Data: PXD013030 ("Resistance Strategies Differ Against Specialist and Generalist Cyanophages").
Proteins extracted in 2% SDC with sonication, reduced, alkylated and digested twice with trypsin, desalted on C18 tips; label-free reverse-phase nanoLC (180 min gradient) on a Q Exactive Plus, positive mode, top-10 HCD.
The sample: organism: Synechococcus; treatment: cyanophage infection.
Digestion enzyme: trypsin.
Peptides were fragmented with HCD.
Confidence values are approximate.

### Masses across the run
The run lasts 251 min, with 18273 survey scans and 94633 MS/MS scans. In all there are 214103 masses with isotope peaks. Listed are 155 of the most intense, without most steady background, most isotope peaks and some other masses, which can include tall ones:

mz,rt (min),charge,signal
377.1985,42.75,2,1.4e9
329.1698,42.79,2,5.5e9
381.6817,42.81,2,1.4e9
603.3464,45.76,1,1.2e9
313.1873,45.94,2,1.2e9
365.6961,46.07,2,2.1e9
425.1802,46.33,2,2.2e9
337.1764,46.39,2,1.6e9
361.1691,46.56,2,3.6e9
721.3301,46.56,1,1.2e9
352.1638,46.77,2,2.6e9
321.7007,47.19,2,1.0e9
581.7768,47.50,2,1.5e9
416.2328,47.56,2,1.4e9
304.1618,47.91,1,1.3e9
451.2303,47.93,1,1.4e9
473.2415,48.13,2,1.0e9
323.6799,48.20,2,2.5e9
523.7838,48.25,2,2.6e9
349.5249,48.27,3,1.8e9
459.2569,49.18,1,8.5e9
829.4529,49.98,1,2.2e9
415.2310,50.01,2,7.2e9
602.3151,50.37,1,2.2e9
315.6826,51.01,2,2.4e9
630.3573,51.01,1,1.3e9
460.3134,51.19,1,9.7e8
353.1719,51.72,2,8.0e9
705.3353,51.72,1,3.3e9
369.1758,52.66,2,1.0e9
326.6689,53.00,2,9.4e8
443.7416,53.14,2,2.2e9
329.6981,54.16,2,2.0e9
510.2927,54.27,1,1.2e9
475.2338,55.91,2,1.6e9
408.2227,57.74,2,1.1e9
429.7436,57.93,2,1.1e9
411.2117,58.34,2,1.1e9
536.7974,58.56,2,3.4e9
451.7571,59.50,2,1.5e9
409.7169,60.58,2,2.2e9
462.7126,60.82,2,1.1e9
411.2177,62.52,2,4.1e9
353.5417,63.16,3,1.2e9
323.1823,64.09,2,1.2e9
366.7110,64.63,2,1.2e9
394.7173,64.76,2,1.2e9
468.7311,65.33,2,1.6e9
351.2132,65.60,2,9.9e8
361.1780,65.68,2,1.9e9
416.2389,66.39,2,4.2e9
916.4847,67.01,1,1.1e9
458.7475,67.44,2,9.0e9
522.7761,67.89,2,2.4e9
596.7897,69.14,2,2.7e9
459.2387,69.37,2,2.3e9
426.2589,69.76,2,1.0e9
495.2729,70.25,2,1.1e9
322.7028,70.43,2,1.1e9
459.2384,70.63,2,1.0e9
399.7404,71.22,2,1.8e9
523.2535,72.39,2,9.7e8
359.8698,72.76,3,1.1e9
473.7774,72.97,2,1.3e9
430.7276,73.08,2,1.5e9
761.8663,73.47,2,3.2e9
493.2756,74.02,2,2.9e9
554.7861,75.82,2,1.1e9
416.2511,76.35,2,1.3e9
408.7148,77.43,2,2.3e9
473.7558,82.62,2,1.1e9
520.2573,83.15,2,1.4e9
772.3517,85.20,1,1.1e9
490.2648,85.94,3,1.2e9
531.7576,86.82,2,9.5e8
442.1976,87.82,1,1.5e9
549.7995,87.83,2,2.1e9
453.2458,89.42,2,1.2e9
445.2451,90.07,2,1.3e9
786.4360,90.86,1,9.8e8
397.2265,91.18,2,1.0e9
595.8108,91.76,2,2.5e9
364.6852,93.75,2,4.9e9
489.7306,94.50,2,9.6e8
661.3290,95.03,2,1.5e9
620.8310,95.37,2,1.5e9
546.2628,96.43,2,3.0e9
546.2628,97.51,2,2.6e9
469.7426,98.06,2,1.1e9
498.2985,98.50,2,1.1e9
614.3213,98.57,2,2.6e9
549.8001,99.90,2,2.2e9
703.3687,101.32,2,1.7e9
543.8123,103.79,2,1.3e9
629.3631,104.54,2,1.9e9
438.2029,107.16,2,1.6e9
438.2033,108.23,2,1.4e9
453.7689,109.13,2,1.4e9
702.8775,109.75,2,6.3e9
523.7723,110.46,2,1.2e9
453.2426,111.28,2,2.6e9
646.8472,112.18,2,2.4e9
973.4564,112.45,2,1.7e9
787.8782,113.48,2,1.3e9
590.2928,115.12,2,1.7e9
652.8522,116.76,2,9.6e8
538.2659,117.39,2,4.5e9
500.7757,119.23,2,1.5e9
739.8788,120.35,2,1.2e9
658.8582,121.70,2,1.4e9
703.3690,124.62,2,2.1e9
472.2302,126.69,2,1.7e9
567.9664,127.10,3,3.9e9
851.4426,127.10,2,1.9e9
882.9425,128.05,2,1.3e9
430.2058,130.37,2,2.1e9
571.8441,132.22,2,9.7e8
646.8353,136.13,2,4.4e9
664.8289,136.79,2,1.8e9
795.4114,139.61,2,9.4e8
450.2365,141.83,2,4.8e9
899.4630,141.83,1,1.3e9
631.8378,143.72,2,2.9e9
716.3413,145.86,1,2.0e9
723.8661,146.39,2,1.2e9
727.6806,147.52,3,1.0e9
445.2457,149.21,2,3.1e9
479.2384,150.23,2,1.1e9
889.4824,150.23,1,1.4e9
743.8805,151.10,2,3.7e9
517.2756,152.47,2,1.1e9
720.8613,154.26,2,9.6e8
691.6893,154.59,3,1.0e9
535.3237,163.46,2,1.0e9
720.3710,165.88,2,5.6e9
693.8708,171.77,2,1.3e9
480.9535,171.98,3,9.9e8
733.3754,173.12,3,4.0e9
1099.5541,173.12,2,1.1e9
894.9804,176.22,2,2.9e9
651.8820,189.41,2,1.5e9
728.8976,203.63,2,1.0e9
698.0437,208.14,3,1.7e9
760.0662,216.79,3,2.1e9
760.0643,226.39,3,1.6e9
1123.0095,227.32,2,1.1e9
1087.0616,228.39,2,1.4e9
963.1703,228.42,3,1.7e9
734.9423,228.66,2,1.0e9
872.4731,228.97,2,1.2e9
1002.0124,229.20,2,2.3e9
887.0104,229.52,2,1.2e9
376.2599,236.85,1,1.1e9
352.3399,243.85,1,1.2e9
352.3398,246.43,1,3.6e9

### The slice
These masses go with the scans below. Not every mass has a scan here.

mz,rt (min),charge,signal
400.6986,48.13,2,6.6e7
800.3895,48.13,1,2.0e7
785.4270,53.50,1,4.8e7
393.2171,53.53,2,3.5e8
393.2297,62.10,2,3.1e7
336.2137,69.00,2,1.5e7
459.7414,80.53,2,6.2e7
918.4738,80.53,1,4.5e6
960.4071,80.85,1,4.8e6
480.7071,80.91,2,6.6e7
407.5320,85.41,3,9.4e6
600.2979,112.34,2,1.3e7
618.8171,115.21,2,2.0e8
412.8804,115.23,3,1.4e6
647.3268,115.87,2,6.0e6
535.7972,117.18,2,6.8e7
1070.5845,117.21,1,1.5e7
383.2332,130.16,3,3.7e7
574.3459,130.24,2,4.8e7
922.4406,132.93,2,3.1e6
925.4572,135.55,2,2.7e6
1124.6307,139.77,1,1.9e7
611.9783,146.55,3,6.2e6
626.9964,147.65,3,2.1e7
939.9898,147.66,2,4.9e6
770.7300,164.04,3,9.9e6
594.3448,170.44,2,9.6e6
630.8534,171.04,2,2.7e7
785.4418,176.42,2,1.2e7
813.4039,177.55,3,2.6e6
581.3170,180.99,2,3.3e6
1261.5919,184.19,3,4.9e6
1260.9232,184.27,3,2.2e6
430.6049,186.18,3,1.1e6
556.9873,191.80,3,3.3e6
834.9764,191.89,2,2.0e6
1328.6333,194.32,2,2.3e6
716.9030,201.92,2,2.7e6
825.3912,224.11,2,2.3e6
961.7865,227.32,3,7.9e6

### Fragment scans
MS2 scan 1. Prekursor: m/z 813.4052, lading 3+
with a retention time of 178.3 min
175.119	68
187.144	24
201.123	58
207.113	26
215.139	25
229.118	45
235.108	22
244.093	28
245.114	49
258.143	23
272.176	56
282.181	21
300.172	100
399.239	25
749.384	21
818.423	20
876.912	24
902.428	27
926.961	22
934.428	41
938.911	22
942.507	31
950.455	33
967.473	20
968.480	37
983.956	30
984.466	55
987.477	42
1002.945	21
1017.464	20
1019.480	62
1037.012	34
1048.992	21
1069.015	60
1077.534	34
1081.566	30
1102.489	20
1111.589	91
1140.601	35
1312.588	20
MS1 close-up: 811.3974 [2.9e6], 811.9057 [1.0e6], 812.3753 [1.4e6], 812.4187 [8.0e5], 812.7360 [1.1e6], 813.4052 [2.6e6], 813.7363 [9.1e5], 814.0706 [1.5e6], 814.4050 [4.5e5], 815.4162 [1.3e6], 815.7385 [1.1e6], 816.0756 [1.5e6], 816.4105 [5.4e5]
Likeliest peptide: LWVAVDGM[+15.9949]GGDHAPGPILEGC[+57.0215]LR via the M+2 peak, 85%; else IDIEDGGIVTIASHDGAAAEEAQR, 10%
The evidence is split between these peptides.
Matched peaks (top candidate): y1 (175.119), y10 (1111.589), y17^2 (876.912), y18^2 (934.428), y19^2 (983.956), y20^2 (1019.480), y21^2 (1069.015), b2 (300.172), b3 (399.239), y18-64^2 (902.428), y20-64^2 (987.477), y21-64^2 (1037.012), b10-18 (984.466), a2 (272.176)

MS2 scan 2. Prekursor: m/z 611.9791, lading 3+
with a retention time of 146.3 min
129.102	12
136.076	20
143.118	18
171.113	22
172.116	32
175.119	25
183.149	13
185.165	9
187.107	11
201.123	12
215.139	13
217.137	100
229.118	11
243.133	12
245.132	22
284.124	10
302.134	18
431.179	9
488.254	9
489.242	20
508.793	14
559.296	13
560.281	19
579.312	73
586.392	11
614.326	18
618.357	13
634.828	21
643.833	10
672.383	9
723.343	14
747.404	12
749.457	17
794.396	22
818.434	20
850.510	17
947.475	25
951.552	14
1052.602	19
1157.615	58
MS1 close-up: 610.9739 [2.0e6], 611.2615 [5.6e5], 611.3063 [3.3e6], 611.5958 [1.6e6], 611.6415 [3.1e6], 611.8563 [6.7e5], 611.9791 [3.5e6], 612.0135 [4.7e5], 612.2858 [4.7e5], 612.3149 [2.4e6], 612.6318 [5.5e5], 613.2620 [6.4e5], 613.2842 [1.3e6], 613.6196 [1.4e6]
Likeliest peptide: MLSDVEPLEAESLKDR via the M+2 peak, 99%
Matched peaks: y1 (175.119), y5 (618.357), y6 (747.404), y7 (818.434), y8 (947.475), y10 (1157.615), y10^2 (579.312), y11^2 (643.833), y14^2 (794.396), b2 (245.132), y11-18^2 (634.828), a2 (217.137), LS internal (201.123), LE-28 internal (215.139), VE internal (229.118), LE internal (243.133), SDV-18 internal (284.124), SDV internal (302.134), SDVE internal (431.179)

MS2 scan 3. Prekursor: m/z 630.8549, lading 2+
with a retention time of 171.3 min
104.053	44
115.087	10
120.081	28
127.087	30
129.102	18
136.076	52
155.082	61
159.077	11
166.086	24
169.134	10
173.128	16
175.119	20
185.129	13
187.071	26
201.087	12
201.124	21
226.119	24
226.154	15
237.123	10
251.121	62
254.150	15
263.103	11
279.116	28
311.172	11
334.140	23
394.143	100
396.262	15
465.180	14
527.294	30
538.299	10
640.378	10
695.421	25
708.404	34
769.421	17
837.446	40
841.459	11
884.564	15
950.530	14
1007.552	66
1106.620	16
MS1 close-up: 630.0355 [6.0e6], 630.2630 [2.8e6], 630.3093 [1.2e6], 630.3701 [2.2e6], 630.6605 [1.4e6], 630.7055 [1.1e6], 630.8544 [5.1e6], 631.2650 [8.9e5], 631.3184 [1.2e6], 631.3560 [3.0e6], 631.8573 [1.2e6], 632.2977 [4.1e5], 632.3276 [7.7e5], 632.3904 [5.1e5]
Likeliest peptide: GPVGLEGLVTYR, 99%
Matched peaks: y1 (175.119), y4 (538.299), y6 (708.404), y7 (837.446), y8 (950.530), y9 (1007.552), y10 (1106.620), b2 (155.082), b3 (254.150), b4 (311.172), a2 (127.087), a3 (226.154), immonium Y (136.076)

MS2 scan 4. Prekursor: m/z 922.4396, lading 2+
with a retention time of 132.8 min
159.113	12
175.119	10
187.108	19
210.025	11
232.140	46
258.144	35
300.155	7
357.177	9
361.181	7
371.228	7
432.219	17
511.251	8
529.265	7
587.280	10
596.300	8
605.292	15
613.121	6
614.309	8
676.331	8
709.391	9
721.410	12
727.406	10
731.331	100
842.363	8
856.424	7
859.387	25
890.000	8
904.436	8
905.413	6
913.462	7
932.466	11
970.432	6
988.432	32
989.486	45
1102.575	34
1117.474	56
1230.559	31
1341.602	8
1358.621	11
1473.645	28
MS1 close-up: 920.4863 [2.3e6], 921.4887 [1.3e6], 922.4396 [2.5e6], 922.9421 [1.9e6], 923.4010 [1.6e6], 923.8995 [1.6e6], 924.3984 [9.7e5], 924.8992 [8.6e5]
Likeliest peptide: SVALDQLEEQPSDAADR, 99%
Matched peaks: y1 (175.119), y3 (361.181), y4 (432.219), y7 (731.331), y8 (859.387), y9 (988.432), y10 (1117.474), y11 (1230.559), y12 (1358.621), y13 (1473.645), b2 (187.108), b3 (258.144), b4 (371.228), b6 (614.309), y8-17 (842.363), y12-17 (1341.602), b6-18 (596.300), b7-18 (709.391), a2 (159.113), ALD internal (300.155), LDQ internal (357.177)

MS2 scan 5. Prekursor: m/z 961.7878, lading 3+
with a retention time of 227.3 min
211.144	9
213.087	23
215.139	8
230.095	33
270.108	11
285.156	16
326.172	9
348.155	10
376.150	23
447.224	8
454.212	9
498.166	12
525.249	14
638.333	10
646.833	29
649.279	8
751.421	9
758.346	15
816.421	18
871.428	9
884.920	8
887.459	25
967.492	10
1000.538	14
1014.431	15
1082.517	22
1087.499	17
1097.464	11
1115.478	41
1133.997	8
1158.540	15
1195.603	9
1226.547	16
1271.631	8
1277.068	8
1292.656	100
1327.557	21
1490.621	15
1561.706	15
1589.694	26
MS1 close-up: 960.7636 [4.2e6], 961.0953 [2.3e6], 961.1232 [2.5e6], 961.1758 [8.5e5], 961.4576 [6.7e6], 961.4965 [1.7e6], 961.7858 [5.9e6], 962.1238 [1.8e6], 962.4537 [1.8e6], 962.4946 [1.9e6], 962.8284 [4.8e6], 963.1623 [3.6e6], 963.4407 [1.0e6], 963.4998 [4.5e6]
Likeliest peptide: EYRDTYWTPDYVPLDTDLLAC[+57.0215]FK via the M+2 peak, 99%
Matched peaks: y3 (454.212), y4 (525.249), y5 (638.333), y6 (751.421), y8 (967.492), y9 (1082.517), y10 (1195.603), y11 (1292.656), y11^2 (646.833), b7 (1014.431), b8 (1115.478), b10 (1327.557), b11 (1490.621), b12 (1589.694), b8-18 (1097.464), a12 (1561.706), PL internal (211.144), PD internal (213.087), PLD internal (326.172), PDY internal (376.150)

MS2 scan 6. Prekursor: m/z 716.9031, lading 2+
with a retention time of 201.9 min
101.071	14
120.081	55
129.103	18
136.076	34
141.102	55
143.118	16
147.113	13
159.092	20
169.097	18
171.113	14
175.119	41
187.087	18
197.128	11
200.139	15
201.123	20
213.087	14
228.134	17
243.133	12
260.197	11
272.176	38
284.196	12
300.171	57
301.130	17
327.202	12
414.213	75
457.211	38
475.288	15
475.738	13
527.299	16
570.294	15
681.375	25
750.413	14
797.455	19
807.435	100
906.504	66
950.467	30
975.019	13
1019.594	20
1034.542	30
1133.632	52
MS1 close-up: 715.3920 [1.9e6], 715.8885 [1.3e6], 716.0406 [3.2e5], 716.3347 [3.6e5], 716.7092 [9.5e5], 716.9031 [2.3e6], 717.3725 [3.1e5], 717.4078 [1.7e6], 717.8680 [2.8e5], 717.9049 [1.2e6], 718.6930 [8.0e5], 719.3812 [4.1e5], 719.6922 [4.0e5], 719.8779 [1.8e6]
Likeliest peptide: LWNLVGFQTNLK, 99%
Matched peaks: y1 (147.113), y2 (260.197), y4 (475.288), y6 (750.413), y7 (807.435), y8 (906.504), y9 (1019.594), y10 (1133.632), b2 (300.171), b3 (414.213), b4 (527.299), y1-18 (129.103), a2 (272.176), NL-28 internal (200.139), NL internal (228.134), WN internal (301.130), NLV internal (327.202), immonium Q (101.071), immonium F (120.081), immonium W (159.092)

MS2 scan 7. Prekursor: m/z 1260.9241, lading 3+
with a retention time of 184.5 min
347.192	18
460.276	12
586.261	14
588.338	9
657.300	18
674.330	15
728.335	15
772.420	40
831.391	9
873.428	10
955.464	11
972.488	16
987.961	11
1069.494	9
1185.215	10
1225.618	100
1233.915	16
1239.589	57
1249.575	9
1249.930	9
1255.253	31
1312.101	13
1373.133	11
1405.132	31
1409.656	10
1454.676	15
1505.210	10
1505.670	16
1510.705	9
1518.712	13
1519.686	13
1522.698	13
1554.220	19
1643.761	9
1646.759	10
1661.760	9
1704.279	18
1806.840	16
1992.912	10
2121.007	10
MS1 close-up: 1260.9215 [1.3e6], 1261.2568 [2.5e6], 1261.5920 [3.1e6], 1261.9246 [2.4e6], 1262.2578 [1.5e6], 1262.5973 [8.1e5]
Likeliest peptide: AGVFNNAAQVWNHSFYWQ[+0.9840]C[+57.0215]MKPGGGGAPTGELAEK, 30%; else none of these, 70%
Matched peaks: y3 (347.192), y4 (460.276), y19^2 (987.961), y20^2 (1069.494), y24^2 (1312.101), y26^2 (1454.676), y27^2 (1518.712), y28^2 (1554.220), y30^2 (1646.759), y32^3 (1185.215), b7 (674.330), b9 (873.428), b10 (972.488), b13 (1409.656), b15 (1643.761), b16 (1806.840), b17 (1992.912), b25^2 (1405.132), b6-17 (586.261), b7-17 (657.300), b8-17 (728.335), b10-17 (955.464), prec-17^3 (1255.253)

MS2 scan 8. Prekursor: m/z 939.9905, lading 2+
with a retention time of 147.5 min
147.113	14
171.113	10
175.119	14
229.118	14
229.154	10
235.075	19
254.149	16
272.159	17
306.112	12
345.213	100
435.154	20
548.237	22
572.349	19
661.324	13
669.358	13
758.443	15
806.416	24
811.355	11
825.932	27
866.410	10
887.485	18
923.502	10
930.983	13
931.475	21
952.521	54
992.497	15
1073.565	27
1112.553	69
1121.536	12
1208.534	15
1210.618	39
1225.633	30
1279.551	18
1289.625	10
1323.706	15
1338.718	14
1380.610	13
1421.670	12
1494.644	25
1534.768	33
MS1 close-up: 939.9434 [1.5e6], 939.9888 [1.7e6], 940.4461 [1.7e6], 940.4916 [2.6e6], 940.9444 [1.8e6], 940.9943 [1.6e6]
Likeliest peptide: VEAQQLHWESVGGLPTK, 99%
Matched peaks: y1 (147.113), y3 (345.213), y8 (758.443), y9 (887.485), y10 (1073.565), y11 (1210.618), y12 (1323.706), y15^2 (825.932), b2 (229.118), b6 (669.358), b7 (806.416), b8 (992.497), b9 (1121.536), b13 (1421.670), b14 (1534.768), b11-18 (1289.625), a3 (272.159), prec-18^2 (930.983), prec-17^2 (931.475), GL internal (171.113)

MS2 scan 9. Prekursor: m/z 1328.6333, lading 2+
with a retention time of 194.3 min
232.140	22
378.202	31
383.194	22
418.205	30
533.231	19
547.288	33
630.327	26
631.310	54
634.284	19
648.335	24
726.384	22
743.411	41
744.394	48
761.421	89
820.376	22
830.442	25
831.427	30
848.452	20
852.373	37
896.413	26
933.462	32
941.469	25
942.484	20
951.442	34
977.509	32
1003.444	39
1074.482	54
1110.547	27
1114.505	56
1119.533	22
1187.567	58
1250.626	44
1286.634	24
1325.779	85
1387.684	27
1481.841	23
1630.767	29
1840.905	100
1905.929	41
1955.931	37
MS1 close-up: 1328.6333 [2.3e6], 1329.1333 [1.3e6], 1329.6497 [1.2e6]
Likeliest peptide: EATVNWDPIDQTVLANEQVDADGR, 90%
Matched peaks: y2 (232.140), y4 (418.205), y5 (533.231), y9 (1003.444), y10 (1074.482), y11 (1187.567), y12 (1286.634), y13 (1387.684), y15 (1630.767), y17 (1840.905), y18 (1955.931), y20-18^2 (1119.533), b4-18 (383.194)

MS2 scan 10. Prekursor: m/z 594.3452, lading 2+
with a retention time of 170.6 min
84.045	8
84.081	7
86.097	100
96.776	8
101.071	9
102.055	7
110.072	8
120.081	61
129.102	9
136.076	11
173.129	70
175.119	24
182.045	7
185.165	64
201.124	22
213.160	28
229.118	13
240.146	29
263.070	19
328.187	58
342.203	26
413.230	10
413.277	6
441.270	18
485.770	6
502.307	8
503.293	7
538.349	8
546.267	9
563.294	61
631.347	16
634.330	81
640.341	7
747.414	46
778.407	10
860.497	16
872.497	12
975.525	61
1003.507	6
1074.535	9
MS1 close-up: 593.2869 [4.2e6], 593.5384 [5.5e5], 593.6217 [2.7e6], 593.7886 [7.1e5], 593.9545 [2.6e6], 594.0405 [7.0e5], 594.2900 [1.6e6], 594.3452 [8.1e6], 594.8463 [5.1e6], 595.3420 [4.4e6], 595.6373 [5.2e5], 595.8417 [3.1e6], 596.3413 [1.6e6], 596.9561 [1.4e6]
Likeliest peptide: VIDLLAPYRQ, 99%
Matched peaks: y4 (563.294), y5 (634.330), y6 (747.414), y7 (860.497), y8 (975.525), b2 (213.160), b3 (328.187), b4 (441.270), y4-17 (546.267), a2 (185.165), a4 (413.277), ID-28 internal (201.124), ID internal (229.118), IDL internal (342.203), immonium Q-17 (84.045), immonium L/I (86.097), immonium Q (101.071), immonium Y (136.076)

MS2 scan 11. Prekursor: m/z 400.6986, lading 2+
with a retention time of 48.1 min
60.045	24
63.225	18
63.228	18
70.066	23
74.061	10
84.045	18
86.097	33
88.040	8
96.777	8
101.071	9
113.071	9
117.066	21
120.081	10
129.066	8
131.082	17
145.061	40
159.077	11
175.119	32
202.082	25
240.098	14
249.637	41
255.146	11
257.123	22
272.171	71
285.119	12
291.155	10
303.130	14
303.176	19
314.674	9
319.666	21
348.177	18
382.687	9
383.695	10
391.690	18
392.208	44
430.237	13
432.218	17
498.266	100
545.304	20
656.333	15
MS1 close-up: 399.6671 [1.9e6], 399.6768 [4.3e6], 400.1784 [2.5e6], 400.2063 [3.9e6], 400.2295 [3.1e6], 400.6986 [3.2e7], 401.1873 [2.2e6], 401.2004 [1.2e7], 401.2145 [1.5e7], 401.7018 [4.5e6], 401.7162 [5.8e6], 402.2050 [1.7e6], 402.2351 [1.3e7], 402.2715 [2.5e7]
Likeliest peptide: SGGTPEPR, 98%
Matched peaks: y1 (175.119), y2 (272.171), y4 (498.266), y4^2 (249.637), y6 (656.333), b2 (145.061), b3 (202.082), b4 (303.130), y2-17 (255.146), y5-18^2 (291.155), y6-18^2 (319.666), y7-18^2 (348.177), b4-18 (285.119), a1 (60.045), a2 (117.066), prec-18^2 (391.690), GT-28 internal (131.082), GT internal (159.077), immonium P (70.066), immonium T (74.061), immonium E-18 (84.045)

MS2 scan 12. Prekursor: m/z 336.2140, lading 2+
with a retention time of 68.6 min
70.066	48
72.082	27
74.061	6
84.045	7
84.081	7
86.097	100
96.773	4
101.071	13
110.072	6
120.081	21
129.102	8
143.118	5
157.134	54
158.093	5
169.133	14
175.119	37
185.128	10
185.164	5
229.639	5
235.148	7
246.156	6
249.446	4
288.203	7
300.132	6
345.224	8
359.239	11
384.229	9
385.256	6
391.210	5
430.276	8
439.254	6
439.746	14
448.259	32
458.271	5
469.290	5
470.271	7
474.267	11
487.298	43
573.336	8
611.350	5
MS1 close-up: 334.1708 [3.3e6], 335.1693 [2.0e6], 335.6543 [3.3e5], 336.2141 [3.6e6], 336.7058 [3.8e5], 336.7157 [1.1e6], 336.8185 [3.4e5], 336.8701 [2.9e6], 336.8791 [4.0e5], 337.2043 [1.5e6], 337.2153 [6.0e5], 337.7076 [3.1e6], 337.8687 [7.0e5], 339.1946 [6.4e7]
Likeliest peptide: IAGAIAR, 80%; else none of these, 20%
Matched peaks: y1 (175.119), y2 (246.156), y3 (359.239), y4 (430.276), y5 (487.298), b2 (185.128), y1-17 (158.093), y5-17 (470.271), a2 (157.134), immonium L/I (86.097)

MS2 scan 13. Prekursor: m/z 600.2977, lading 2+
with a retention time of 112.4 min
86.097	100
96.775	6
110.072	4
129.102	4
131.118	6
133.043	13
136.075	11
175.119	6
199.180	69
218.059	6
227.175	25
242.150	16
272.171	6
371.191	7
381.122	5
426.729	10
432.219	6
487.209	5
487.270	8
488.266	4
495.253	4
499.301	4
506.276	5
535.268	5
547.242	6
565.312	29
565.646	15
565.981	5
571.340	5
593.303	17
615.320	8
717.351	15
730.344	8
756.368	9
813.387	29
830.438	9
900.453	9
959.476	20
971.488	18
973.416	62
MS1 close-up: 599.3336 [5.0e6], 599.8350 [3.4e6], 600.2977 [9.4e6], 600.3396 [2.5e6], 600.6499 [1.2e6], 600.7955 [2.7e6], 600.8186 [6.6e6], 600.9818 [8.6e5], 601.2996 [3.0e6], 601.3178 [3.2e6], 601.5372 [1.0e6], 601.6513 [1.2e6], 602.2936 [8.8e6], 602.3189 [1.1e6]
Likeliest peptide: IIC[+57.0215]GYSAYPR, 75%; else LIC[+57.0215]GYSAYPR, 25%
Mass alone cannot separate the I and L versions.
Matched peaks (top candidate): y1 (175.119), y2 (272.171), y4 (506.276), y5 (593.303), y6 (756.368), y7 (813.387), y8 (973.416), y8^2 (487.209), b2 (227.175), a2 (199.180), C[+57.0215]G internal (218.059), C[+57.0215]GY internal (381.122), immonium L/I (86.097), immonium C(cam) (133.043), immonium Y (136.075)

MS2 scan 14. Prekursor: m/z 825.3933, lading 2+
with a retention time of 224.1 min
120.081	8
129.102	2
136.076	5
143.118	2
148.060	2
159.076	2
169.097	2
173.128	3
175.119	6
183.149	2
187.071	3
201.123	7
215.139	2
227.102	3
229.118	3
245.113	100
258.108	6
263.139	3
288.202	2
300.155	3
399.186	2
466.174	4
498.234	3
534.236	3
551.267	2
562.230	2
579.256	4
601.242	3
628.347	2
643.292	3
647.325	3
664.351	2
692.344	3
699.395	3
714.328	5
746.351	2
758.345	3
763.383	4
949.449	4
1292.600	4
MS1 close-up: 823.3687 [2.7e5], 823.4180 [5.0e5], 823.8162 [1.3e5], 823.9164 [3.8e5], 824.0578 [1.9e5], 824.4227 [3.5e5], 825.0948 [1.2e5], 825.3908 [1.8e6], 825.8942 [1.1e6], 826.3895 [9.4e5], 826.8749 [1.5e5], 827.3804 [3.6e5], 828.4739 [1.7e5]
Likeliest peptide: GFNM[+15.9949]ILAGELDDLPE, 99%
Matched peaks: y1 (148.060), y2 (245.113), b4 (466.174), b5 (579.256), b6 (692.344), b7 (763.383), b9 (949.449), b12 (1292.600), y2-18 (227.102), b5-17 (562.230), b6-64 (628.347), b7-17 (746.351), a5 (551.267), a6 (664.351), GE-28 internal (159.076), GE internal (187.071), LD-28 internal (201.123), LD internal (229.118), AGE internal (258.108), GEL internal (300.155), immonium F (120.081)

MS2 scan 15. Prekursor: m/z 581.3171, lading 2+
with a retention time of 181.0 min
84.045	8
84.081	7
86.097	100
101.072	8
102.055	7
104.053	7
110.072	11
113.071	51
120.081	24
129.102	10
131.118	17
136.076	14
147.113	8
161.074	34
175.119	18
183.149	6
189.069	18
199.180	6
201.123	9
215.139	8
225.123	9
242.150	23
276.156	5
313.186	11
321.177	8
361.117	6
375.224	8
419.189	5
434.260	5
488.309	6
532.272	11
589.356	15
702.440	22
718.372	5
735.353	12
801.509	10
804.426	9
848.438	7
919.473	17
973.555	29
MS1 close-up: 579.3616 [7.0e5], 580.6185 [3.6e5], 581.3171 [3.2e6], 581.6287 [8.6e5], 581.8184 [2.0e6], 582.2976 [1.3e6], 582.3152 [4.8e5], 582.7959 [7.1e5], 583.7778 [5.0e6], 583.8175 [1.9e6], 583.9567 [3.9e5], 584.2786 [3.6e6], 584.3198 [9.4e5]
Likeliest peptide: GMGDVLTLVEK, 99%
Matched peaks: y1 (147.113), y2 (276.156), y3 (375.224), y4 (488.309), y5 (589.356), y6 (702.440), y7 (801.509), y9 (973.555), b2 (189.069), b4 (361.117), y1-18 (129.102), a2 (161.074), LT internal (215.139), immonium E-18 (84.045), immonium K-17 (84.081), immonium L/I (86.097), immonium E (102.055), immonium M (104.053)

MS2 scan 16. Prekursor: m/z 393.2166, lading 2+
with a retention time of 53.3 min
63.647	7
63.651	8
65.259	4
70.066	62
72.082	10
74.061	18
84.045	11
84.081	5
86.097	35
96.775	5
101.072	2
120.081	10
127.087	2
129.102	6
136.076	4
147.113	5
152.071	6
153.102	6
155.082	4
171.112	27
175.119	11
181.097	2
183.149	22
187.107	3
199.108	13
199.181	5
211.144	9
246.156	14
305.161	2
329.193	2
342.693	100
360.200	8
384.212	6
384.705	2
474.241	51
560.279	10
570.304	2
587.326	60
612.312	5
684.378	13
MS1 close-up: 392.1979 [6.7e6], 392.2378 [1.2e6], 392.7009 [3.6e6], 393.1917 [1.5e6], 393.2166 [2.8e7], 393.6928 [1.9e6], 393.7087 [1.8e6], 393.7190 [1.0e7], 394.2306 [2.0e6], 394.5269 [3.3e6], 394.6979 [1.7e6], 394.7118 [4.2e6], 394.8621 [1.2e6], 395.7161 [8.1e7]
Likeliest peptide: TPLNNAR, 99%
Matched peaks: y1 (175.119), y2 (246.156), y3 (360.200), y4 (474.241), y5 (587.326), y6 (684.378), y6^2 (342.693), b2 (199.108), y5-17 (570.304), b2-18 (181.097), a1 (74.061), a2 (171.112), prec-18^2 (384.212), prec-17^2 (384.705), PL-28 internal (183.149), PL internal (211.144), immonium P (70.066), immonium L/I (86.097)

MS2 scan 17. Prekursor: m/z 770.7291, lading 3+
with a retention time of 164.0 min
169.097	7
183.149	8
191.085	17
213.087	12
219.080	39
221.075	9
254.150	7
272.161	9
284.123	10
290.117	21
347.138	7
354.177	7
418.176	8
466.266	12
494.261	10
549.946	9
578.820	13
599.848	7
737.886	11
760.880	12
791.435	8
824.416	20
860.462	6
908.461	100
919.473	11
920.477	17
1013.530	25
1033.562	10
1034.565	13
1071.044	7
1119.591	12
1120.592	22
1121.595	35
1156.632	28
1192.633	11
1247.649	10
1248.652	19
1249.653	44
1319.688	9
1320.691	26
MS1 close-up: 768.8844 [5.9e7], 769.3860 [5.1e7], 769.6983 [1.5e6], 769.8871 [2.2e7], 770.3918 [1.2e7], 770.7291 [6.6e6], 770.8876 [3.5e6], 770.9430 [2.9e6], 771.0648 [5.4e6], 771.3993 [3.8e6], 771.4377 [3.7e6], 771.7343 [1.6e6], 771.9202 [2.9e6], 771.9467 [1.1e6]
Likeliest peptide: APDPLPAPEGFAGQLRPYQER via the M+1 peak, 90%
Matched peaks: y14^2 (824.416), y16^2 (908.461), y18^2 (1013.530), y19^2 (1071.044), b2 (169.097), b3 (284.123), b5 (494.261), a5 (466.266)

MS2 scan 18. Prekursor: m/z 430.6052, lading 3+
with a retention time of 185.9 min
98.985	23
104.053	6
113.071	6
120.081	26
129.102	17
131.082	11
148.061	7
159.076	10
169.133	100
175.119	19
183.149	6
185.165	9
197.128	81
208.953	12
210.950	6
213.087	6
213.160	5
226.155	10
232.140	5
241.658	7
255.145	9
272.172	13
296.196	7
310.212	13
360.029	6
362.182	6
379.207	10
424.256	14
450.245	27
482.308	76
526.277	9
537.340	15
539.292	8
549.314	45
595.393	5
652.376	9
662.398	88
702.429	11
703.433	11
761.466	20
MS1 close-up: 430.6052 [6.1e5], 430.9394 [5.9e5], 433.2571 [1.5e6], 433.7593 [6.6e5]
Likeliest peptide: GTPVVQLLPIPR, 90%
Matched peaks: y1 (175.119), y2 (272.172), y4 (482.308), y4^2 (241.658), y5 (595.393), b2 (159.076), y2-17 (255.145), a2 (131.082)

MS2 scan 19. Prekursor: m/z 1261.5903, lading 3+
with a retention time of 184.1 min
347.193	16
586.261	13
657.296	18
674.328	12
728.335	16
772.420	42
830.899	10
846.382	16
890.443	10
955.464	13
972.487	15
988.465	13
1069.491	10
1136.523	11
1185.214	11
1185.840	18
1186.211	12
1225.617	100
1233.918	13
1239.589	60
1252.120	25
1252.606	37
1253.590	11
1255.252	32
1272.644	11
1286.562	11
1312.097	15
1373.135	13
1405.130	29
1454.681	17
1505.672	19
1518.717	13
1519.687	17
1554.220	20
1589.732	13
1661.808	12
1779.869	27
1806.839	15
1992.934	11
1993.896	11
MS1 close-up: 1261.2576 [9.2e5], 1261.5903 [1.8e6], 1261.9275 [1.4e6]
Likeliest peptide: AGVFNNAAQVWNHSFYWQ[+0.9840]C[+57.0215]MKPGGGGAPTGELAEK via the M+2 peak, 75%; else AGVFNNAAQVWN[+0.9840]HSFYWQC[+57.0215]MKPGGGGAPTGELAEK via the M+2 peak, 5%; else none of these, 20%
Matched peaks (top candidate): y3 (347.193), y20^2 (1069.491), y24^2 (1312.097), y26^2 (1454.681), y27^2 (1518.717), y28^2 (1554.220), y29^2 (1589.732), y32^3 (1185.214), b7 (674.328), b10 (972.487), b16 (1806.839), b17 (1992.934), b25^2 (1405.130), b6-17 (586.261), b7-17 (657.296), b8-17 (728.335), b10-17 (955.464), b17-17^2 (988.465), prec-17^3 (1255.252)

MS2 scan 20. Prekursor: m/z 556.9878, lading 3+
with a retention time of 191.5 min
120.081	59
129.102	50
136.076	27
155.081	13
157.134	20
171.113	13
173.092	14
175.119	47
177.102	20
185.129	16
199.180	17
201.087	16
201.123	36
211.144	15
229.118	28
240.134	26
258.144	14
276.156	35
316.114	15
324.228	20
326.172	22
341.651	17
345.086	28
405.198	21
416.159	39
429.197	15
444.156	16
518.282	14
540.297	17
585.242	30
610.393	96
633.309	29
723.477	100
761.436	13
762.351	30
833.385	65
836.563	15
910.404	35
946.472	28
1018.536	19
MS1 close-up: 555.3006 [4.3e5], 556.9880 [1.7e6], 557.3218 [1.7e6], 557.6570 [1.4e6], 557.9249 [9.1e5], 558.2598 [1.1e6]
Likeliest peptide: TGKPLLIIAEDIEKE, 99%
Matched peaks: y2 (276.156), y3 (405.198), y4 (518.282), y5 (633.309), y6 (762.351), y7 (833.385), y8 (946.472), b6 (610.393), b7 (723.477), b8 (836.563), y2-18 (258.144), IA-28 internal (157.134), AE-28 internal (173.092), IA internal (185.129), AE internal (201.087), DI-28 internal (201.123), PL internal (211.144), DI internal (229.118), AED internal (316.114), PLL internal (324.228), IAED internal (429.197)

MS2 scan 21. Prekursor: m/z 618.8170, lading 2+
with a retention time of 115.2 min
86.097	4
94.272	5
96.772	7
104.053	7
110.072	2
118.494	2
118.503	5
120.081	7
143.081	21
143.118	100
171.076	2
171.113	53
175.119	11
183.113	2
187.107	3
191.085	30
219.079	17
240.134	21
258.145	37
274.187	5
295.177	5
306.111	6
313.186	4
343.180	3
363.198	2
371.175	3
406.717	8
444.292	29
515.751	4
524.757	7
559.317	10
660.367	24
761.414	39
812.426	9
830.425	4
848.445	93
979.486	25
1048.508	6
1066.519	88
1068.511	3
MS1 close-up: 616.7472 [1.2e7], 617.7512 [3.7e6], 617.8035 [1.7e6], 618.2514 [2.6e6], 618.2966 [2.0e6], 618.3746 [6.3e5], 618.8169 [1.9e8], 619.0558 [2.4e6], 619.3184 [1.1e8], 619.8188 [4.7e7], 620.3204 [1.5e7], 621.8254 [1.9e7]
Likeliest peptide: AVSMSTTDGLVR, 99%
Matched peaks: y1 (175.119), y2 (274.187), y4 (444.292), y5 (559.317), y6 (660.367), y7 (761.414), y8 (848.445), y9 (979.486), y10 (1066.519), b2 (171.113), b3 (258.145), y10-18 (1048.508), y10-18^2 (524.757), b3-18 (240.134), b4-18 (371.175), a2 (143.118), VS internal (187.107), SM-28 internal (191.085), SM internal (219.079), SMS internal (306.111), immonium L/I (86.097), immonium M (104.053)

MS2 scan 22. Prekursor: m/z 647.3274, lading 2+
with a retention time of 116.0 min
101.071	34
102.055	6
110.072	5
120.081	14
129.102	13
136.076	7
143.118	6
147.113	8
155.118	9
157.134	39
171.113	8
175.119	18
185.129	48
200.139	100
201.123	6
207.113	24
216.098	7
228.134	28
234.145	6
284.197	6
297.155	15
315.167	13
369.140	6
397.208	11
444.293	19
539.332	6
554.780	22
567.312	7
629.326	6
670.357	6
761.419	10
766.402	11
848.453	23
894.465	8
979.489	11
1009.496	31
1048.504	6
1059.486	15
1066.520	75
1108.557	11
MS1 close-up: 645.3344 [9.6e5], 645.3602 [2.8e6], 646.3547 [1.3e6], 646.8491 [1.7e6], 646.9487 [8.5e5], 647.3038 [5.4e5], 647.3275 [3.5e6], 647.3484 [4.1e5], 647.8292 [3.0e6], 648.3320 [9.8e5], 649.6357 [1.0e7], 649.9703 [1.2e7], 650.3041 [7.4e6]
Against scan 21, this peptide measures about 57.02 Da heavier. The peaks in common include that scan's y1, y4, y7, y8, y9 and y10. Moved by the same mass: that scan's b2 to 228.134, b3 to 315.167.
Likeliest peptide: [+57.0215]-AVSMSTTDGLVR, 60%; else none of these, 40%
Matched peaks: y1 (175.119), y4 (444.293), y7 (761.419), y8 (848.453), y9 (979.489), y10 (1066.520), b2 (228.134), b3 (315.167), y10-18 (1048.504), b3-18 (297.155), a1 (101.071), a2 (200.139), GL-28 internal (143.118), GL internal (171.113)

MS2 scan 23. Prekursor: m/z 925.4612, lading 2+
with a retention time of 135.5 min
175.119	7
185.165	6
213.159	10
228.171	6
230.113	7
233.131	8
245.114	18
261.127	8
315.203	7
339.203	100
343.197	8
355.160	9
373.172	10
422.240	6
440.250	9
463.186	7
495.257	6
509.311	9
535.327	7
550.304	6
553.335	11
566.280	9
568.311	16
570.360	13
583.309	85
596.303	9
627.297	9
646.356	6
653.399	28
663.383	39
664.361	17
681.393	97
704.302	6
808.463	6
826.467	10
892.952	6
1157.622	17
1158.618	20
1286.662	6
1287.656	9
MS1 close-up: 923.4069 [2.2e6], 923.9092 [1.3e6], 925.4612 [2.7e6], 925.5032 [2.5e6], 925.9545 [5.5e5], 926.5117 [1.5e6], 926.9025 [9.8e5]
Likeliest peptide: M[+15.9949]LSDVEPLEAESLKDR via the M+2 peak, 75%; else none of these, 25%
Matched peaks: y1 (175.119), y10 (1157.622), y11 (1286.662), b2 (261.127), b4 (463.186), b6-64 (627.297), a2 (233.131), y10 isotope (1158.618), y11 isotope (1287.656)

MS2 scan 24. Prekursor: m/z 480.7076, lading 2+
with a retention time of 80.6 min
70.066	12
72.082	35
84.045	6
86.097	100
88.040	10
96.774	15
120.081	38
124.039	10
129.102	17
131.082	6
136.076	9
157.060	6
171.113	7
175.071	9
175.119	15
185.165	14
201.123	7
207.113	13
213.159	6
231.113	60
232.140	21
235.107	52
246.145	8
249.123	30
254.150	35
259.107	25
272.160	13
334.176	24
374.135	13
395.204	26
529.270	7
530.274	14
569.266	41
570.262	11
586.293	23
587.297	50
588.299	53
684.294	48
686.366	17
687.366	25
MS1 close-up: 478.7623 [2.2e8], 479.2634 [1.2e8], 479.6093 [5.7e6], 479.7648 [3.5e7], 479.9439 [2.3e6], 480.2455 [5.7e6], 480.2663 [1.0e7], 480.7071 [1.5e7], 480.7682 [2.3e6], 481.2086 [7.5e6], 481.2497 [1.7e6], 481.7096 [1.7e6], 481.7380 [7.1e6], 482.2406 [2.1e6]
Likeliest peptide: EFDSSYGR, 90%
Matched peaks: y1 (175.119), y2 (232.140), y3 (395.204), y5 (569.266), y6 (684.294), b2-18 (259.107), b3-18 (374.135), a2 (249.123), immonium E-18 (84.045), immonium D (88.040), immonium F (120.081), immonium Y (136.076)

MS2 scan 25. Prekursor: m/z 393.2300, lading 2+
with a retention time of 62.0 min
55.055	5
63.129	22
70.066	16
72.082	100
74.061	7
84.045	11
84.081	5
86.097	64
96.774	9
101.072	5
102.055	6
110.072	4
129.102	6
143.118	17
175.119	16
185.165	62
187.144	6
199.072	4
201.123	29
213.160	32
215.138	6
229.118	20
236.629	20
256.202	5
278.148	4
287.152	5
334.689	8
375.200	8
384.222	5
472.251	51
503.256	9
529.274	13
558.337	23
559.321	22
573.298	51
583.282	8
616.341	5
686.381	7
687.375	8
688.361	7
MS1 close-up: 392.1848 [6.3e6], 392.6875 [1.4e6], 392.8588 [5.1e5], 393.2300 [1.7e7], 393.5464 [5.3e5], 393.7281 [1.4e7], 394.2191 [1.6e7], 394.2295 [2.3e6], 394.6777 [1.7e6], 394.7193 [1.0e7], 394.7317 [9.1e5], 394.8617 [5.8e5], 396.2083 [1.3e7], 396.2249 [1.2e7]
Likeliest peptide: VLTPARE, 90%
Matched peaks: y3 (375.200), y4 (472.251), y4^2 (236.629), y5 (573.298), y5^2 (287.152), y6 (686.381), b2 (213.160), y5-18^2 (278.148), y6-18^2 (334.689), a2 (185.165), prec-18^2 (384.222), LT-28 internal (187.144), LT internal (215.138), immonium P (70.066), immonium V (72.082), immonium T (74.061), immonium E-18 (84.045), immonium L/I (86.097), immonium E (102.055)

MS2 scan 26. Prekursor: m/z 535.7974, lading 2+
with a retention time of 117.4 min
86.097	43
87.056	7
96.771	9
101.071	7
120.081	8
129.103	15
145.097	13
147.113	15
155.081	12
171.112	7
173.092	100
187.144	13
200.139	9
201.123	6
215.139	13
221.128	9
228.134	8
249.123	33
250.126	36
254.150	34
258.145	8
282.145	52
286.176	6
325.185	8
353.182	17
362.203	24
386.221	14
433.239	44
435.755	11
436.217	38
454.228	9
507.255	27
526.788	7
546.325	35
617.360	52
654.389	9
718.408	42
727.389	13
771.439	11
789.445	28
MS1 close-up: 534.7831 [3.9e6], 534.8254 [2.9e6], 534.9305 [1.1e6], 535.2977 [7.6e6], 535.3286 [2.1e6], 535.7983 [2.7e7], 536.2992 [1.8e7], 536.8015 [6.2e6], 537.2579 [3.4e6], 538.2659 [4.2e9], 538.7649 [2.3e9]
Likeliest peptide: [-17.0265]-QAVATAIASQK, 99%
Matched peaks: y1 (147.113), y3 (362.203), y4 (433.239), y5 (546.325), y6 (617.360), y7 (718.408), y8 (789.445), b3 (282.145), b4 (353.182), b5 (454.228), y1-18 (129.103), y2-17 (258.145), y8-18 (771.439), y8-18^2 (386.221), y9-18^2 (435.755), b5-18 (436.217), b6-18 (507.255), a2 (155.081), a3 (254.150), a4 (325.185), prec-18^2 (526.788), AT-28 internal (145.097), AV internal (171.112), AT internal (173.092), TAI internal (286.176), immonium L/I (86.097), immonium Q (101.071)

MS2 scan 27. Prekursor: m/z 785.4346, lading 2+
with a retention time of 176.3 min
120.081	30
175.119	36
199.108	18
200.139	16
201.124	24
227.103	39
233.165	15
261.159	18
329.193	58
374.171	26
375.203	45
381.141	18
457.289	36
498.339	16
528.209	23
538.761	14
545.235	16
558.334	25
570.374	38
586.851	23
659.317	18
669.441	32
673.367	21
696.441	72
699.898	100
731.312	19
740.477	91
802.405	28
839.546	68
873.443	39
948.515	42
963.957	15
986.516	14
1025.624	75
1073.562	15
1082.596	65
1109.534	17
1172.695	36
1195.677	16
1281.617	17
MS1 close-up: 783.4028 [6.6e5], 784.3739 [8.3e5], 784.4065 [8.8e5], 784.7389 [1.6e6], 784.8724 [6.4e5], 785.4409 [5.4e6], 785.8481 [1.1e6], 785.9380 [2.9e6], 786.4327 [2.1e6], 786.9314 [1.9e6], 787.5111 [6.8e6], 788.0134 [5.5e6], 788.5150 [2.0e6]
Likeliest peptide: GNPEFWVAVIKPGR, 99%
Matched peaks: y1 (175.119), y3 (329.193), y4 (457.289), y5 (570.374), y6 (669.441), y7 (740.477), y8 (839.546), y9 (1025.624), y10 (1172.695), y10^2 (586.851), y12^2 (699.898), b5 (545.235), b6 (731.312), b4-17 (381.141), b5-17 (528.209), PE-28 internal (199.108), PE internal (227.103), PEF internal (374.171), PEFWV internal (659.317), immonium F (120.081)

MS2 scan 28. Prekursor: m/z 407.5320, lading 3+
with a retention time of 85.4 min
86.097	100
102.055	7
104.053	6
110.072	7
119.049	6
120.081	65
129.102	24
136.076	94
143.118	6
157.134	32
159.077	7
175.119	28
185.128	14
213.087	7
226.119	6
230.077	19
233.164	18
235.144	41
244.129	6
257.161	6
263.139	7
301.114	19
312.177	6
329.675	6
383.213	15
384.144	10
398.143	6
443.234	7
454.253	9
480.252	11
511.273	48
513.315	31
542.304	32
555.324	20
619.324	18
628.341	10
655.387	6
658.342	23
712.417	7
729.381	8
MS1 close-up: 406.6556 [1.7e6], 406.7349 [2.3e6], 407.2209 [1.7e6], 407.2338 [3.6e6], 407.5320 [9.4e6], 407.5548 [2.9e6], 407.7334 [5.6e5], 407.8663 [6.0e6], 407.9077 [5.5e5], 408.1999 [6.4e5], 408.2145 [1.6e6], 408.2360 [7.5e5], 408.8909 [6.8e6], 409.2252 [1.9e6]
Likeliest peptide: YVNDAFGAAHR, 99%
Matched peaks: y1 (175.119), y2 (312.177), y3 (383.213), y4 (454.253), y5 (511.273), y6 (658.342), y6^2 (329.675), y7 (729.381), b2 (263.139), a2 (235.144), ND internal (230.077), NDA internal (301.114), immonium H (110.072), immonium F (120.081), immonium Y (136.076)

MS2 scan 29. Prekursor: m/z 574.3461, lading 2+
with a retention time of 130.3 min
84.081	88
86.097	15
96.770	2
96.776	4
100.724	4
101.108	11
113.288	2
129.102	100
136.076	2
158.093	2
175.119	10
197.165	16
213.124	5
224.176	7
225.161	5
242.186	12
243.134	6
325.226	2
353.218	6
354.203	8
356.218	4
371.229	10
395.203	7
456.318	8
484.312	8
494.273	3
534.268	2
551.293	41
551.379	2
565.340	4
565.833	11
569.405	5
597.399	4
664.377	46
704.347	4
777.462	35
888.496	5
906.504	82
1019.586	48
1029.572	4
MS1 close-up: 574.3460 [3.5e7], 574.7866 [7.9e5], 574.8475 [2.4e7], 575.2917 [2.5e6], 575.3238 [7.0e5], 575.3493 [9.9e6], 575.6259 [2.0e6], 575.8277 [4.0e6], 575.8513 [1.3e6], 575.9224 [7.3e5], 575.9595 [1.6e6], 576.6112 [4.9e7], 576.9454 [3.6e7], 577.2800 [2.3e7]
Likeliest peptide: KLEIIGVGYR, 99%
Matched peaks: y1 (175.119), y3 (395.203), y4 (494.273), y5 (551.293), y6 (664.377), y7 (777.462), y8 (906.504), y9 (1019.586), b2 (242.186), b3 (371.229), b4 (484.312), b5 (597.399), y1-17 (158.093), y5-17 (534.268), y8-18 (888.496), b2-18 (224.176), b2-17 (225.161), b3-18 (353.218), b3-17 (354.203), a1 (101.108), a4 (456.318), a5 (569.405), prec-18^2 (565.340), prec-17^2 (565.833), LE internal (243.134), LEI internal (356.218), immonium K-17 (84.081), immonium L/I (86.097), immonium Y (136.076)

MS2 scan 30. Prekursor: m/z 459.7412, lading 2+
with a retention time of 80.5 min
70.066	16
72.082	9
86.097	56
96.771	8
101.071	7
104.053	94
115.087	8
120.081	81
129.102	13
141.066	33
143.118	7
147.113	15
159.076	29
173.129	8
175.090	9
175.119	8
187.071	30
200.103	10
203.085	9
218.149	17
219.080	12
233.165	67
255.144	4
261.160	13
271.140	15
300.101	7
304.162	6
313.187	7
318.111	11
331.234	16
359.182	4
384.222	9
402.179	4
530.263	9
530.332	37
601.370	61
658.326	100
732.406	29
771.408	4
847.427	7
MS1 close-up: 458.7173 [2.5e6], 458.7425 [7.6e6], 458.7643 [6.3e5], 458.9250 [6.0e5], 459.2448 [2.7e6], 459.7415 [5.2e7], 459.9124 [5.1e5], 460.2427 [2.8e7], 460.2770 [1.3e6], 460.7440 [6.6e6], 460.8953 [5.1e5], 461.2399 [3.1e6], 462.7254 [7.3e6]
Likeliest peptide: ADMAAQIAK, 99%
Matched peaks: y1 (147.113), y2 (218.149), y3 (331.234), y5 (530.332), y6 (601.370), y7 (732.406), y8 (847.427), b2 (187.071), b3 (318.111), y1-18 (129.102), b3-18 (300.101), a2 (159.076), MA-28 internal (175.090), AQ internal (200.103), MA internal (203.085), AAQ internal (271.140), AQI internal (313.187), AAQI internal (384.222), MAAQ internal (402.179), immonium L/I (86.097), immonium Q (101.071), immonium M (104.053)

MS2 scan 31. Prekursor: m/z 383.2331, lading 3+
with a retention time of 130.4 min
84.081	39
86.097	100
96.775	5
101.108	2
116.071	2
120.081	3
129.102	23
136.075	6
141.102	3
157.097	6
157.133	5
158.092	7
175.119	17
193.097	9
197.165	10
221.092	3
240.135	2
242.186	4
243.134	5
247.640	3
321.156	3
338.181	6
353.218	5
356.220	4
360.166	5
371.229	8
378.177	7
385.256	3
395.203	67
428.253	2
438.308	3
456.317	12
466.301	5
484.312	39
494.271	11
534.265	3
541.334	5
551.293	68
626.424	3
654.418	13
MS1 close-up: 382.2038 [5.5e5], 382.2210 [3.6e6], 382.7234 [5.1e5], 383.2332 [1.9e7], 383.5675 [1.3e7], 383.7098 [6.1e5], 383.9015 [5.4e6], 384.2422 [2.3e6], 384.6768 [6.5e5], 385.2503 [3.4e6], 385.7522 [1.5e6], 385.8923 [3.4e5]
The same neutral mass as scan 29, at another charge and at about the same time. Shared peaks include that scan's b2, b3, b4, y1, y3, y4 and y5.
Likeliest peptide: KLEIIGVGYR, 99%
Matched peaks: y1 (175.119), y2 (338.181), y3 (395.203), y4 (494.271), y4^2 (247.640), y5 (551.293), b2 (242.186), b3 (371.229), b4 (484.312), b6 (654.418), y1-17 (158.092), y2-17 (321.156), y3-17 (378.177), y5-17 (534.265), b3-18 (353.218), b4-18 (466.301), a1 (101.108), a4 (456.317), a6 (626.424), GV-28 internal (129.102), GV internal (157.097), GY-28 internal (193.097), GY internal (221.092), LE internal (243.134), LEI internal (356.220), immonium K-17 (84.081), immonium L/I (86.097), immonium Y (136.075)

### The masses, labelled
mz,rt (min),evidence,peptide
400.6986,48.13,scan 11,SGGTPEPR
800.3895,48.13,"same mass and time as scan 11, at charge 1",SGGTPEPR
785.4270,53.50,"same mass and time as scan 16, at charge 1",TPLNNAR
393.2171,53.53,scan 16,TPLNNAR
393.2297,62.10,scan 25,VLTPARE
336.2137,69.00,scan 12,IAGAIAR (uncertain)
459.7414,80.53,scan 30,ADMAAQIAK
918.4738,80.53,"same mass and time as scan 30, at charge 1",ADMAAQIAK
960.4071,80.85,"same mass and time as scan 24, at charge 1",EFDSSYGR
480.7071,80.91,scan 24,EFDSSYGR
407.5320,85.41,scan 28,YVNDAFGAAHR
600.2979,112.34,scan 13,IIC[+57.0215]GYSAYPR (I or L uncertain)
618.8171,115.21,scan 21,AVSMSTTDGLVR
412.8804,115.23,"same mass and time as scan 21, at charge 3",AVSMSTTDGLVR
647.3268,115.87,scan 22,[+57.0215]-AVSMSTTDGLVR (uncertain)
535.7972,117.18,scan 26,[-17.0265]-QAVATAIASQK
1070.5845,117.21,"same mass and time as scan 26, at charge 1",[-17.0265]-QAVATAIASQK
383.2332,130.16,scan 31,KLEIIGVGYR
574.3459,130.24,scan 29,KLEIIGVGYR
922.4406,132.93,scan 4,SVALDQLEEQPSDAADR
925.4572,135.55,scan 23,M[+15.9949]LSDVEPLEAESLKDR via the M+2 peak (uncertain)
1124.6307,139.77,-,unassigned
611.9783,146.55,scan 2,MLSDVEPLEAESLKDR via the M+2 peak
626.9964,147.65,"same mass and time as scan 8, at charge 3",VEAQQLHWESVGGLPTK
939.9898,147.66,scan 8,VEAQQLHWESVGGLPTK
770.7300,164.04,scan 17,APDPLPAPEGFAGQLRPYQER via the M+1 peak
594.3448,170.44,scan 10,VIDLLAPYRQ
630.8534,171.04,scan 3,GPVGLEGLVTYR
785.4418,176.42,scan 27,GNPEFWVAVIKPGR
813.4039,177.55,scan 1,LWVAVDGM[+15.9949]GGDHAPGPILEGC[+57.0215]LR via the M+2 peak
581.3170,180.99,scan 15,GMGDVLTLVEK
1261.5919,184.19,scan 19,AGVFNNAAQVWNHSFYWQ[+0.9840]C[+57.0215]MKPGGGGAPTGELAEK via the M+2 peak (uncertain)
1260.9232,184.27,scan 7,AGVFNNAAQVWNHSFYWQ[+0.9840]C[+57.0215]MKPGGGGAPTGELAEK (only a guess)
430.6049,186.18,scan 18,GTPVVQLLPIPR
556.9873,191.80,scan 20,TGKPLLIIAEDIEKE
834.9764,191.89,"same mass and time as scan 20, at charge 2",TGKPLLIIAEDIEKE
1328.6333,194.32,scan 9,EATVNWDPIDQTVLANEQVDADGR
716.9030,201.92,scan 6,LWNLVGFQTNLK
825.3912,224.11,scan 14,GFNM[+15.9949]ILAGELDDLPE
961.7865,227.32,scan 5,EYRDTYWTPDYVPLDTDLLAC[+57.0215]FK via the M+2 peak